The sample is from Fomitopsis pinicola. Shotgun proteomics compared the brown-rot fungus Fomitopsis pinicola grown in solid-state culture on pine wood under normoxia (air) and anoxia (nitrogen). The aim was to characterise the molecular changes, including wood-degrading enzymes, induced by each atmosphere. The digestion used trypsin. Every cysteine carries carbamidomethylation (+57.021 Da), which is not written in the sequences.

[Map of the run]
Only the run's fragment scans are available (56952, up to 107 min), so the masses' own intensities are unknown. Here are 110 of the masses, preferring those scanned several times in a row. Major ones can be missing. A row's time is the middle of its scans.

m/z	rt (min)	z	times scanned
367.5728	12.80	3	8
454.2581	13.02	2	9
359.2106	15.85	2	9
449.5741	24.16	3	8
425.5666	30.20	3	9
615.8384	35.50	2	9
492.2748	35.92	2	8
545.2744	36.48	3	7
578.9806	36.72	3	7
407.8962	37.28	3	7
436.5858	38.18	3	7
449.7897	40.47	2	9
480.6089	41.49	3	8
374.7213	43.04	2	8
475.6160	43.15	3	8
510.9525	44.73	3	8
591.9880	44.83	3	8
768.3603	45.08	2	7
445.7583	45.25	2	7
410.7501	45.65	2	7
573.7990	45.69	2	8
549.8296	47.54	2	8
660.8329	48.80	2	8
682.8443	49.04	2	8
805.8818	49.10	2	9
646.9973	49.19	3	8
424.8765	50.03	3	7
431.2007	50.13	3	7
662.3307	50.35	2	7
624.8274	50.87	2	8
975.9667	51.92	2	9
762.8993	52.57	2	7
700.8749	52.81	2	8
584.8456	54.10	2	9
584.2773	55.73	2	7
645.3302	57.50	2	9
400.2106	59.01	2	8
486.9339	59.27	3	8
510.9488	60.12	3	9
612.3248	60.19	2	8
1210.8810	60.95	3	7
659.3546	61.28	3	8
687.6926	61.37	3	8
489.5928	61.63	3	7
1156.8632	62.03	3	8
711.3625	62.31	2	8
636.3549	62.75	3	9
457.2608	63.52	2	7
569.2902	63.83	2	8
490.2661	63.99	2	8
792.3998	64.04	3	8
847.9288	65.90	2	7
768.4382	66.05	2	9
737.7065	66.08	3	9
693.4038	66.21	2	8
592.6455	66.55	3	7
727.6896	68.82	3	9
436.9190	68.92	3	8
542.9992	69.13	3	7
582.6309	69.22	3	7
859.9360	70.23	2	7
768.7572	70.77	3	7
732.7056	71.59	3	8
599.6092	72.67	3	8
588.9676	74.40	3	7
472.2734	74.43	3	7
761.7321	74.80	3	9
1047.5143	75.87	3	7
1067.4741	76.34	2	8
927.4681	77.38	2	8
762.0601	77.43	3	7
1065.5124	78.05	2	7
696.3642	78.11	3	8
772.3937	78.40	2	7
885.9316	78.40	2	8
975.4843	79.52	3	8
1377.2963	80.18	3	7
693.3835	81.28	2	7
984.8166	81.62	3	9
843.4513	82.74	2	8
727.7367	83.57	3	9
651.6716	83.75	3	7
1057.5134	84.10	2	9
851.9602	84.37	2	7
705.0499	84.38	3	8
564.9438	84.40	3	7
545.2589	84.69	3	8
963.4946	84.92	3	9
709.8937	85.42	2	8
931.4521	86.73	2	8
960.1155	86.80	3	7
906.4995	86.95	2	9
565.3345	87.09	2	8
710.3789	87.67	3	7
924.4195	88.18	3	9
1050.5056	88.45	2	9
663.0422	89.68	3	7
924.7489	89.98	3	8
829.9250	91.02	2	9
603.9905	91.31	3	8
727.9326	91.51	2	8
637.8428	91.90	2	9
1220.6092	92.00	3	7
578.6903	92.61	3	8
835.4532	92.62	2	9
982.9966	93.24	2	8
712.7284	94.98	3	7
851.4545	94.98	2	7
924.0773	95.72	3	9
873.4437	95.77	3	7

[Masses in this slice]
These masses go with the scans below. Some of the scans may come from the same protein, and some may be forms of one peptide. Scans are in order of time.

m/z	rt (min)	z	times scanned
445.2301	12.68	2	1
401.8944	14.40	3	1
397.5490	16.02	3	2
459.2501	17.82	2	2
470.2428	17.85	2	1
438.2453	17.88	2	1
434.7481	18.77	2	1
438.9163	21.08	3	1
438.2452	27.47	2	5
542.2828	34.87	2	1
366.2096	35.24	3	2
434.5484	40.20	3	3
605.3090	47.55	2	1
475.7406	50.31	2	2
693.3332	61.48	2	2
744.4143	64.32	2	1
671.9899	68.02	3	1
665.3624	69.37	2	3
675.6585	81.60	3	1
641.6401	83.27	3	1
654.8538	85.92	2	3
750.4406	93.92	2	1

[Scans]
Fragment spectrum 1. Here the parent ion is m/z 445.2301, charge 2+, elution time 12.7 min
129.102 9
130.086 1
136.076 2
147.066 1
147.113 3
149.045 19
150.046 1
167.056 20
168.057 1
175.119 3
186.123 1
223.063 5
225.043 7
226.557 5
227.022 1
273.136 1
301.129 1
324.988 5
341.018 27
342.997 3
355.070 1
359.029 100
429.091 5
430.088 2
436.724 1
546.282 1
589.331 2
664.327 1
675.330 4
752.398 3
Annotation: imm. Y at 136.076 | y1 at 175.119 | a2 at 273.136 | b2 at 301.129 | parent-17(2+) at 436.724 | y5 at 589.331 | y6 at 752.398
Likeliest peptide: HYTEALR [0.90]
Source protein: RNA-dependent RNA polymerase (FOMPIDRAFT_1129619, S8F561, Fomitopsis schrenkii)

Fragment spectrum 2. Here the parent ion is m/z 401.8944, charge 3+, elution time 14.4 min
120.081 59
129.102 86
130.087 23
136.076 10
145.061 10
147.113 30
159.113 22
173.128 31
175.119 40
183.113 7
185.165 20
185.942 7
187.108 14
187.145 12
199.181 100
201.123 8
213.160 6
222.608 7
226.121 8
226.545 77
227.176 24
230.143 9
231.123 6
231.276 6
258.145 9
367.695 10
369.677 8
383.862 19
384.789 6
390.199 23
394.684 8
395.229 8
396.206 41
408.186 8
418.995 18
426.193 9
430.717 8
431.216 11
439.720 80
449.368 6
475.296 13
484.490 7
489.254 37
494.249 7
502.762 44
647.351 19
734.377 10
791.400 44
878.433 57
Annotation: SG internal at 145.061 | VS-28 internal at 159.113 | y1 at 175.119 | IV-28 internal at 185.165 | VS internal at 187.108 | a2 at 199.181 | IV internal at 213.160 | b2 at 227.176 | y7(2+) at 367.695 | y8(2+) at 396.206 | y9-18(2+) at 430.717 | y9(2+) at 439.720 | y4 at 475.296 | y10(2+) at 489.254 | y6 at 647.351 | y7 at 734.377 | y8 at 791.400 | y9 at 878.433
Likeliest peptide: LIVSGSGDKTAR [0.99]
Source protein: Transcriptional repressor Tup1 N-terminal domain-containing protein (FOMPIDRAFT_1154080, S8DKS9, Fomitopsis schrenkii)

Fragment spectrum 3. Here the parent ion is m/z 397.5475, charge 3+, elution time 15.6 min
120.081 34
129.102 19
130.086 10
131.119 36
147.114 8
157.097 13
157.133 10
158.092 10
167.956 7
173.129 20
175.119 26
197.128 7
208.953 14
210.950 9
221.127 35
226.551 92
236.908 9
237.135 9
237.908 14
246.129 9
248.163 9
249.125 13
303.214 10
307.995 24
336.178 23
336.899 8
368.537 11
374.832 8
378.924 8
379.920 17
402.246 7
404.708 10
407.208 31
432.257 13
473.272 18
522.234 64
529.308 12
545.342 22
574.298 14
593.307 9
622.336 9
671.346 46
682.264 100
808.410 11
Annotation: a2 at 157.097 | y1-17 at 158.092 | y1 at 175.119 | y6(2+) at 336.178 | y10(3+) at 368.537 | y3 at 402.246 | y7(2+) at 404.708 | y5 at 574.298 | y6 at 671.346 | y7 at 808.410
Likeliest peptide: SPVVHPGDVQR [0.99]
Source protein: RNA-dependent RNA polymerase (FOMPIDRAFT_1129619, S8F561, Fomitopsis schrenkii)

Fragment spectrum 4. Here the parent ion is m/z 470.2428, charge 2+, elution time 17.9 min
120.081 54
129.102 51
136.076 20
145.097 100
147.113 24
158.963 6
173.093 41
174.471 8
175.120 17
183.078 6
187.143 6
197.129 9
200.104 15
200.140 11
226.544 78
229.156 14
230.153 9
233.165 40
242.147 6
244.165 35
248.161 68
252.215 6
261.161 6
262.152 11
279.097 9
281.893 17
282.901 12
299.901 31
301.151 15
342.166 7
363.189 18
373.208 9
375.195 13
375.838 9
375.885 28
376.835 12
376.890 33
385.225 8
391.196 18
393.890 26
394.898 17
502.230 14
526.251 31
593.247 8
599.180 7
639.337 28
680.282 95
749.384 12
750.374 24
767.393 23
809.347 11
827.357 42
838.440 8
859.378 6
Annotation: y1-18 at 129.102 | imm. Y at 136.076 | a2 at 145.097 | y1 at 147.113 | b2 at 173.093 | y2-18 at 230.153 | y2 at 248.161 | b3 at 301.151 | y3 at 363.189 | y6-18(2+) at 375.195 | y4 at 526.251 | y5 at 639.337 | y6-18 at 749.384 | y6-17 at 750.374 | y6 at 767.393 | y7 at 838.440
Likeliest peptide: TAQIYDTK [0.99]
Source protein: Transcriptional repressor Tup1 N-terminal domain-containing protein (FOMPIDRAFT_1154080, S8DKS9, Fomitopsis schrenkii)

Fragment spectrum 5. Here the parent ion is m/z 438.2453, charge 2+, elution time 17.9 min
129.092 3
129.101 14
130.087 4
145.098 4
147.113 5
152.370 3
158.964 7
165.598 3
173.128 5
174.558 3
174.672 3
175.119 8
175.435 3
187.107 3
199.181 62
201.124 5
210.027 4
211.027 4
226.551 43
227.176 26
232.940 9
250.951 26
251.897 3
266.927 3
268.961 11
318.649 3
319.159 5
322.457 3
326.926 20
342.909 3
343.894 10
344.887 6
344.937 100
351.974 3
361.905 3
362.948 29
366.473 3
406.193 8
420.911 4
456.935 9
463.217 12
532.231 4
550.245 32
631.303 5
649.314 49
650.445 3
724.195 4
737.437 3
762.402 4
Against scan 2, this peptide measures about 328.19 Da lighter. The peaks in common include that scan's b2. Shifted by that mass: scan 2's y4 to 147.113 (y1 here), y6 to 319.159 (y3 here), y7 to 406.193 (y4 here), y8 to 463.217 (y5 here), y9 to 550.245 (y6 here).
Annotation: y1-18 at 129.101 | y1-17 at 130.087 | y1 at 147.113 | a2 at 199.181 | b2 at 227.176 | y3 at 319.159 | y4 at 406.193 | y5 at 463.217 | y6-18 at 532.231 | y6 at 550.245 | y7-18 at 631.303 | y7 at 649.314 | y8 at 762.402
Likeliest peptide: LIVSGSGDK [0.99]
Source protein: Transcriptional repressor Tup1 N-terminal domain-containing protein (FOMPIDRAFT_1154080, S8DKS9, Fomitopsis schrenkii)

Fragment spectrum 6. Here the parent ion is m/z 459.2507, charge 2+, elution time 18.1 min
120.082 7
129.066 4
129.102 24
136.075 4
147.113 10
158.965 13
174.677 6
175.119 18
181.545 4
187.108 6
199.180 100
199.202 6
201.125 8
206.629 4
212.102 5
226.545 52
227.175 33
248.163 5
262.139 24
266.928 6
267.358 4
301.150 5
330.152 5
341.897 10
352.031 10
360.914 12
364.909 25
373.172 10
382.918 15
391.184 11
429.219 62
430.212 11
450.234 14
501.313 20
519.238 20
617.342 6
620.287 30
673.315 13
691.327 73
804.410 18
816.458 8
Annotation: GA internal at 129.066 | y1-18 at 129.102 | y1 at 147.113 | a2 at 199.180 | b2 at 227.175 | y2 at 262.139 | ATGA internal at 301.150 | y3-18 at 373.172 | y3 at 391.184 | y5 at 519.238 | y6 at 620.287 | y7-18 at 673.315 | y7 at 691.327 | y8 at 804.410
Likeliest peptide: LLATGAEDK [0.99]
Source protein: Transcriptional repressor Tup1 N-terminal domain-containing protein (FOMPIDRAFT_1154080, S8DKS9, Fomitopsis schrenkii)

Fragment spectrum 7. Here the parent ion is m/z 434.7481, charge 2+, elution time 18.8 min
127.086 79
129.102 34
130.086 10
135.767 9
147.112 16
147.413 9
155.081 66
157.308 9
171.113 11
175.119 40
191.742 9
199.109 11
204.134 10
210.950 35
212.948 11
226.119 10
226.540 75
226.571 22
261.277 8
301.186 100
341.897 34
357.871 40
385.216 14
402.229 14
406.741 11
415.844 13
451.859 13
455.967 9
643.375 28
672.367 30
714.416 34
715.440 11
Annotation: a2 at 127.086 | y1-18 at 129.102 | y1-17 at 130.086 | y1 at 147.112 | b2 at 155.081 | TP-28 internal at 171.113 | TP internal at 199.109 | y2 at 204.134 | b3 at 226.119 | y3 at 301.186 | y4 at 402.229 | y7 at 643.375 | y8 at 714.416
Likeliest peptide: GPAGALTPGK [0.99]
Source protein: Transcriptional repressor Tup1 N-terminal domain-containing protein (FOMPIDRAFT_1154080, S8DKS9, Fomitopsis schrenkii)

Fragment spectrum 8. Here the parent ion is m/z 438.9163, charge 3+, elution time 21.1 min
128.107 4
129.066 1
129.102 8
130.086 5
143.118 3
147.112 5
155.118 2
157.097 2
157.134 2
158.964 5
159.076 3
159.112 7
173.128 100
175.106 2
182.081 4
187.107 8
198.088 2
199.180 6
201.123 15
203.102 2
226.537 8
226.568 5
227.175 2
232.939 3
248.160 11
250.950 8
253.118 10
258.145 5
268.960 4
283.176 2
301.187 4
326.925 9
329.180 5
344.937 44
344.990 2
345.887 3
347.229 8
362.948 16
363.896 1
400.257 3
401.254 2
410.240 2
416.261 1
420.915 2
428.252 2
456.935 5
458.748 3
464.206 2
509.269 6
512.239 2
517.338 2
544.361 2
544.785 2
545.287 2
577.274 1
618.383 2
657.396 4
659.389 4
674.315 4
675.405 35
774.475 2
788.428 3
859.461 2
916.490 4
Against scan 6, the neutral mass is about 397.24 Da heavier. The peaks in common include that scan's b2. Moved by the same mass: scan 6's y1 to 544.361 (y4 here), y2 to 659.389 (y5 here), y3 to 788.428 (y6 here), y5 to 916.490 (y8 here).
Annotation: a2 at 199.180 | b2 at 227.175 | y3 at 416.261 | y8(2+) at 458.748 | y9(2+) at 509.269 | y4 at 544.361 | y10(2+) at 544.785 | y10(2+) M+1 at 545.287 | y5 at 659.389 | y6 at 788.428 | y7 at 859.461 | y8 at 916.490
Likeliest peptide: LLATGAEDKQIR [0.90]
Source protein: Transcriptional repressor Tup1 N-terminal domain-containing protein (FOMPIDRAFT_1154080, S8DKS9, Fomitopsis schrenkii)
Probably co-isolated: TVGTGIVTK, 2+, precursor 438.26. Ions: y1 at 147.112 | b2 at 201.123 | y2 at 248.160 | b3 at 258.145 | y3 at 347.229 | y5 at 517.338 | y6 at 618.383 | y7 at 675.405 | y8 at 774.475

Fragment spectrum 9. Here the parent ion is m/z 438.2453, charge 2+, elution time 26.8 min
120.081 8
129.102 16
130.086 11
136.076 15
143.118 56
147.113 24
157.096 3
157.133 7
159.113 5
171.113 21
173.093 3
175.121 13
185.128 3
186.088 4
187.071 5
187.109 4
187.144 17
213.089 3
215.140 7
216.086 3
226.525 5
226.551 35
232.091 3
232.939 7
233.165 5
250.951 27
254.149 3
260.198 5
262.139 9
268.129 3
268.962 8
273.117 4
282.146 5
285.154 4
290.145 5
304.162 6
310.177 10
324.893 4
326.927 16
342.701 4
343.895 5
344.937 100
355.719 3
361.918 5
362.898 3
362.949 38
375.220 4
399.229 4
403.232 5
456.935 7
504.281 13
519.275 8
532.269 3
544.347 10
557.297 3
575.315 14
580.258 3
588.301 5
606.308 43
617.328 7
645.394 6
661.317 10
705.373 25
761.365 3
Annotation: y1-18 at 129.102 | y1-17 at 130.086 | a2 at 143.118 | y1 at 147.113 | b2 at 171.113 | SGS internal at 232.091 | y2 at 262.139 | y3 at 375.220 | y5 at 519.275 | y6-18 at 588.301 | y6 at 606.308 | y7 at 705.373
Likeliest peptide: GLVSGSLDK [0.99]
Source protein: Transcriptional repressor Tup1 N-terminal domain-containing protein (FOMPIDRAFT_1154080, S8DKS9, Fomitopsis schrenkii)

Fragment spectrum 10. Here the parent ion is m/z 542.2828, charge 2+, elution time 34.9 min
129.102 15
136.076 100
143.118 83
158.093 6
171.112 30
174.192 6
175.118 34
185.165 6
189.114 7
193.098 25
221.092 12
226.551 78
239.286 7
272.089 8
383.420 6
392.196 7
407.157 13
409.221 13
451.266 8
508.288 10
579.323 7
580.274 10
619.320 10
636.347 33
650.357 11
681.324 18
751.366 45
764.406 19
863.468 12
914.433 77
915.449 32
Annotation: imm. Y at 136.076 | y1-17 at 158.093 | y1 at 175.118 | a2 at 193.098 | b2 at 221.092 | y3 at 451.266 | y4 at 579.323 | y5 at 650.357 | y6 at 764.406 | y7 at 863.468
Likeliest peptide: GYVNAQYIR [0.99]
Source protein: RNA-dependent RNA polymerase (FOMPIDRAFT_1129619, S8F561, Fomitopsis schrenkii)
Probably co-isolated: AVYDQVYAR, 2+, precursor 542.77. Ions: b2 at 171.112 | y3 at 409.221 | y4 at 508.288 | y5 at 636.347 | y6 at 751.366 | y7 at 914.433

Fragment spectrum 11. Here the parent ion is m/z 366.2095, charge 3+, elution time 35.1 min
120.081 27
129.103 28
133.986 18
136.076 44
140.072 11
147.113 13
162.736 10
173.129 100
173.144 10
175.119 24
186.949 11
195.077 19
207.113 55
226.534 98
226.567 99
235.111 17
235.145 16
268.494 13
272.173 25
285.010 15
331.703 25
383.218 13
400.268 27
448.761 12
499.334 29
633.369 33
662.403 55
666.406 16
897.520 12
Annotation: imm. F at 120.081 | imm. Y at 136.076 | a2 at 173.129 | y1 at 175.119 | y2 at 272.173 | y5(2+) at 331.703 | y3 at 400.268 | y7(2+) at 448.761 | y4 at 499.334 | y5 at 662.403
Likeliest peptide: SLSFYVKPR [0.99]
Source protein: ABC transporter domain-containing protein (FOMPIDRAFT_1030989, S8E2Q7, Fomitopsis schrenkii)

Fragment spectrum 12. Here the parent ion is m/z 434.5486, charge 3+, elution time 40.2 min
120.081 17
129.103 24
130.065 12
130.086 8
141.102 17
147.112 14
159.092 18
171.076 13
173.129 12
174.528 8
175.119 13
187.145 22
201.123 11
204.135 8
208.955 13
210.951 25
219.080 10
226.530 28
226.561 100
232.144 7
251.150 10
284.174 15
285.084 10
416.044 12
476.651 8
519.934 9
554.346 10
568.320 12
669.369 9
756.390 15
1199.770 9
Annotation: y1-18 at 129.103 | y1-17 at 130.086 | y1 at 147.112 | imm. W at 159.092 | y2 at 284.174 | y5 at 568.320 | y6 at 669.369 | y7 at 756.390
Likeliest peptide: IWDMSTGNLHK [0.99]
Source protein: Transcriptional repressor Tup1 N-terminal domain-containing protein (FOMPIDRAFT_1154080, S8DKS9, Fomitopsis schrenkii)

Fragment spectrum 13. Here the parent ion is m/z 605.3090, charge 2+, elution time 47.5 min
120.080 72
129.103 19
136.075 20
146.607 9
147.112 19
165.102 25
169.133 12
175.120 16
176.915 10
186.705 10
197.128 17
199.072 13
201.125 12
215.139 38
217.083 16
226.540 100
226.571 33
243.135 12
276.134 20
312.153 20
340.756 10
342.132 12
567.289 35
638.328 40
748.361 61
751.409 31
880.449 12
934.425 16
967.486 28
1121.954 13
Annotation: imm. Y at 136.075 | y1 at 175.120 | a2 at 215.139 | b2 at 243.135 | b3-18 at 312.153 | y5 at 567.289 | y6 at 638.328 | y7 at 751.409 | y8 at 880.449 | y9 at 967.486
Likeliest peptide: ELSELAGYTAR [0.99]
Source protein: ABC transporter domain-containing protein (FOMPIDRAFT_1030989, S8E2Q7, Fomitopsis schrenkii)

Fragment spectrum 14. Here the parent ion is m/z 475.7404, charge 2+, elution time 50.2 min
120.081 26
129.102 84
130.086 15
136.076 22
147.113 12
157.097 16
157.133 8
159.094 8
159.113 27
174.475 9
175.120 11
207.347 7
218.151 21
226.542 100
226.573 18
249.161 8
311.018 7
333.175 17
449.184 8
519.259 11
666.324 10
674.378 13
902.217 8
Annotation: imm. F at 120.081 | a2 at 129.102 | y1-17 at 130.086 | y1 at 147.113 | b2 at 157.097 | imm. W at 159.094 | y2 at 218.151 | y3 at 333.175 | FWD internal at 449.184 | y4 at 519.259 | y5 at 666.324
Likeliest peptide: GVQFWDAK [0.99]
Source protein: Transcriptional repressor Tup1 N-terminal domain-containing protein (FOMPIDRAFT_1154080, S8DKS9, Fomitopsis schrenkii)

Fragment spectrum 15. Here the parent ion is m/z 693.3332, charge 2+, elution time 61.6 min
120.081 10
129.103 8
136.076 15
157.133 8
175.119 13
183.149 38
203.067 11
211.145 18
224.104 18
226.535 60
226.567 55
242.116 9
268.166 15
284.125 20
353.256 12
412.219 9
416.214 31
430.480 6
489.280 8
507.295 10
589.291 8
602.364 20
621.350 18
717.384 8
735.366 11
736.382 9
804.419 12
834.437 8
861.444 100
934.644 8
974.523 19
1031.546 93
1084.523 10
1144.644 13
Annotation: imm. F at 120.081 | y1-18 at 129.103 | imm. Y at 136.076 | b2 at 203.067 | b3-18 at 284.125 | y4 at 416.214 | y7 at 735.366 | y8 at 834.437 | y10 at 1084.523
Likeliest peptide: DSVYSVAFTPDGK [0.90]
Source protein: Transcriptional repressor Tup1 N-terminal domain-containing protein (FOMPIDRAFT_1154080, S8DKS9, Fomitopsis schrenkii)

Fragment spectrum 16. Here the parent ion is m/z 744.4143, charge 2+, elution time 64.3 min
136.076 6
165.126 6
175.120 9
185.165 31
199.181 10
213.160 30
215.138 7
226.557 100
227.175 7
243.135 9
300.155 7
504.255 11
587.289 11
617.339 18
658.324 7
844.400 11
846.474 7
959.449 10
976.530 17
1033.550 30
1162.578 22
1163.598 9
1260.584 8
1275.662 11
Annotation: imm. Y at 136.076 | y1 at 175.120 | a2 at 185.165 | b2 at 213.160 | LE-28 internal at 215.138 | LE internal at 243.135 | LEG internal at 300.155 | y4 at 504.255 | y5 at 617.339 | y8 at 976.530 | y9 at 1033.550 | y10 at 1162.578 | y11 at 1275.662
Likeliest peptide: LVLEGPYVIQSNR [0.99]
Source protein: RNA-dependent RNA polymerase (FOMPIDRAFT_1129619, S8F561, Fomitopsis schrenkii)

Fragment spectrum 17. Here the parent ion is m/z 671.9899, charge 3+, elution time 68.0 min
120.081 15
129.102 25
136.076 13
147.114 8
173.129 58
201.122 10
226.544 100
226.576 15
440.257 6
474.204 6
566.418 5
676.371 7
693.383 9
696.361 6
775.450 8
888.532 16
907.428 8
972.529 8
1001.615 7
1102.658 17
Annotation: imm. F at 120.081 | y1-18 at 129.102 | imm. Y at 136.076 | y1 at 147.114 | a2 at 173.129 | b2 at 201.122 | y6 at 696.361 | y15(2+) at 907.428
Likeliest peptide: TVFDGHQQEIYSLDFSK [0.60]; or none of these [0.40]
Source protein: Transcriptional repressor Tup1 N-terminal domain-containing protein (FOMPIDRAFT_1154080, S8DKS9, Fomitopsis schrenkii), if the peptide is right

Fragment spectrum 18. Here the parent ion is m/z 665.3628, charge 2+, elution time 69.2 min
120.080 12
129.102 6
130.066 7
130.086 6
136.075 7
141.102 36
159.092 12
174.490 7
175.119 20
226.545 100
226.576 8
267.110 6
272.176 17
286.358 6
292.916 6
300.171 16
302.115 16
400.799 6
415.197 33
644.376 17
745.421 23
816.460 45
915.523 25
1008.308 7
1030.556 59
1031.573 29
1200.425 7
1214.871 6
Annotation: imm. W at 159.092 | y1 at 175.119 | a2 at 272.176 | b2 at 300.171 | WD internal at 302.115 | b3 at 415.197 | y6 at 644.376 | y7 at 745.421 | y8 at 816.460 | y9 at 915.523 | y10 at 1030.556
Likeliest peptide: IWDVATGALVER [0.99]
Source protein: Transcriptional repressor Tup1 N-terminal domain-containing protein (FOMPIDRAFT_1154080, S8DKS9, Fomitopsis schrenkii)

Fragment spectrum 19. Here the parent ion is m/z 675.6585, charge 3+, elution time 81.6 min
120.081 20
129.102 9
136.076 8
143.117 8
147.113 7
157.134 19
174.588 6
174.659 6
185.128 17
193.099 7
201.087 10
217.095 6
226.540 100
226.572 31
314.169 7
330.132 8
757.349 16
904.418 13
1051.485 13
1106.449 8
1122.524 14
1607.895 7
Annotation: imm. F at 120.081 | y1-18 at 129.102 | y1 at 147.113 | a2 at 157.134 | b2 at 185.128 | b3 at 314.169 | AEE internal at 330.132 | y7 at 757.349 | y8 at 904.418 | y9 at 1051.485 | y10 at 1122.524
Likeliest peptide: LAEFAEEIAFFGGEHTEK [0.90]
Source protein: ABC transporter domain-containing protein (FOMPIDRAFT_1030989, S8E2Q7, Fomitopsis schrenkii)

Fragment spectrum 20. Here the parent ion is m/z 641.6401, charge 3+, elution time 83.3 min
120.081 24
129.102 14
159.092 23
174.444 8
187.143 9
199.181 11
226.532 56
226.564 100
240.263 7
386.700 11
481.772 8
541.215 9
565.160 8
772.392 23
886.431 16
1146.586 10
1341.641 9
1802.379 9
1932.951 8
Annotation: imm. F at 120.081 | y1-18 at 129.102 | imm. W at 159.092 | y8(2+) at 386.700 | b5-18 at 541.215 | y8 at 772.392 | y9 at 886.431 | y11 at 1146.586
Likeliest peptide: EGADWFAIFNPNGGKDGK [0.60]; or none of these [0.40]
Source protein: a variant or close relative of Transcriptional repressor Tup1 N-terminal domain-containing protein (FOMPIDRAFT_1154080, S8DKS9, Fomitopsis schrenkii), if the peptide is right

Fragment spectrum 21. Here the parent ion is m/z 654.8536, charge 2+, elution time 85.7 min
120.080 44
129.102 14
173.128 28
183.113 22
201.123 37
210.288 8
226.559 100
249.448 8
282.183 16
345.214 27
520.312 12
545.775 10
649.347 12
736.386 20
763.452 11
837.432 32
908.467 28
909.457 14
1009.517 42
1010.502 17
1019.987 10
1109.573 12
Annotation: none made
Likeliest peptide: not identified

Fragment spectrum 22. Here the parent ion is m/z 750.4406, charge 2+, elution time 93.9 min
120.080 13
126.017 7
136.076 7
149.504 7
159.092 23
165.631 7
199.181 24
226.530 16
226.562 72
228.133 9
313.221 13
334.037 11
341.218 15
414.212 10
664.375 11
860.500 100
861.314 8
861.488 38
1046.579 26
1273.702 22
Annotation: imm. Y at 136.076 | imm. W at 159.092 | a2 at 199.181 | LGG internal at 228.133 | a4 at 313.221 | b4 at 341.218 | GGLW internal at 414.212 | y6 at 664.375 | y8 at 860.500 | y9 at 1046.579 | y12 at 1273.702
Likeliest peptide: ILGGLWPVYGGIVR [0.90]
Source protein: ABC transporter domain-containing protein (FOMPIDRAFT_1030989, S8E2Q7, Fomitopsis schrenkii)

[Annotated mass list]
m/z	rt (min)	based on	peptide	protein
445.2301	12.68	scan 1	HYTEALR	RNA-dependent RNA polymerase (S8F561)
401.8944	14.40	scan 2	LIVSGSGDKTAR	Transcriptional repressor Tup1 N-terminal domain-containing protein (S8DKS9)
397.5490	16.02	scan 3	SPVVHPGDVQR	RNA-dependent RNA polymerase (S8F561)
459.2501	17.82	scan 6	LLATGAEDK	Transcriptional repressor Tup1 N-terminal domain-containing protein (S8DKS9)
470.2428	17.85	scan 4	TAQIYDTK	Transcriptional repressor Tup1 N-terminal domain-containing protein (S8DKS9)
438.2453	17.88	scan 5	LIVSGSGDK	Transcriptional repressor Tup1 N-terminal domain-containing protein (S8DKS9)
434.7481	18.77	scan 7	GPAGALTPGK	Transcriptional repressor Tup1 N-terminal domain-containing protein (S8DKS9)
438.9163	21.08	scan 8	LLATGAEDKQIR	Transcriptional repressor Tup1 N-terminal domain-containing protein (S8DKS9)
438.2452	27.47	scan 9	GLVSGSLDK	Transcriptional repressor Tup1 N-terminal domain-containing protein (S8DKS9)
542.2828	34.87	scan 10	GYVNAQYIR	RNA-dependent RNA polymerase (S8F561)
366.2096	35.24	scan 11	SLSFYVKPR	ABC transporter domain-containing protein (S8E2Q7)
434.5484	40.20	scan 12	IWDMSTGNLHK	Transcriptional repressor Tup1 N-terminal domain-containing protein (S8DKS9)
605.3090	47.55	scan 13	ELSELAGYTAR	ABC transporter domain-containing protein (S8E2Q7)
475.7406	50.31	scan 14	GVQFWDAK	Transcriptional repressor Tup1 N-terminal domain-containing protein (S8DKS9)
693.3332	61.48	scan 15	DSVYSVAFTPDGK	Transcriptional repressor Tup1 N-terminal domain-containing protein (S8DKS9)
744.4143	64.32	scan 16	LVLEGPYVIQSNR	RNA-dependent RNA polymerase (S8F561)
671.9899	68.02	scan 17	TVFDGHQQEIYSLDFSK (uncertain)	Transcriptional repressor Tup1 N-terminal domain-containing protein (S8DKS9), if the peptide is right
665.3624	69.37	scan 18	IWDVATGALVER	Transcriptional repressor Tup1 N-terminal domain-containing protein (S8DKS9)
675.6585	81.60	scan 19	LAEFAEEIAFFGGEHTEK	ABC transporter domain-containing protein (S8E2Q7)
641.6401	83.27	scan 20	EGADWFAIFNPNGGKDGK (uncertain)	a variant or close relative of Transcriptional repressor Tup1 N-terminal domain-containing protein (S8DKS9), if the peptide is right
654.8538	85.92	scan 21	unlabelled	-
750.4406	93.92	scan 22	ILGGLWPVYGGIVR	ABC transporter domain-containing protein (S8E2Q7)

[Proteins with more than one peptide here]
- Scans 1, 3, 10 and 16: 4 peptides of RNA-dependent RNA polymerase (FOMPIDRAFT_1129619, S8F561, Fomitopsis schrenkii). These scans cover residues 373-379, 424-436, 519-527 and 831-841 of its 1234 residues.
- Scans 2, 4, 5, 6, 7, 8, 9, 12, 14, 15 and 18: 11 peptides of Transcriptional repressor Tup1 N-terminal domain-containing protein (FOMPIDRAFT_1154080, S8DKS9, Fomitopsis schrenkii). These scans cover residues 567-574, 606-617, 648-670, 706-717, 723-744, 757-766 and 810-817 of its 861 residues. Scans 17 and 20 may belong here too.
- Scans 11, 13, 19 and 22: 4 peptides of ABC transporter domain-containing protein (FOMPIDRAFT_1030989, S8E2Q7, Fomitopsis schrenkii). These scans cover residues 300-317, 407-417, 480-488 and 507-520 of its 712 residues.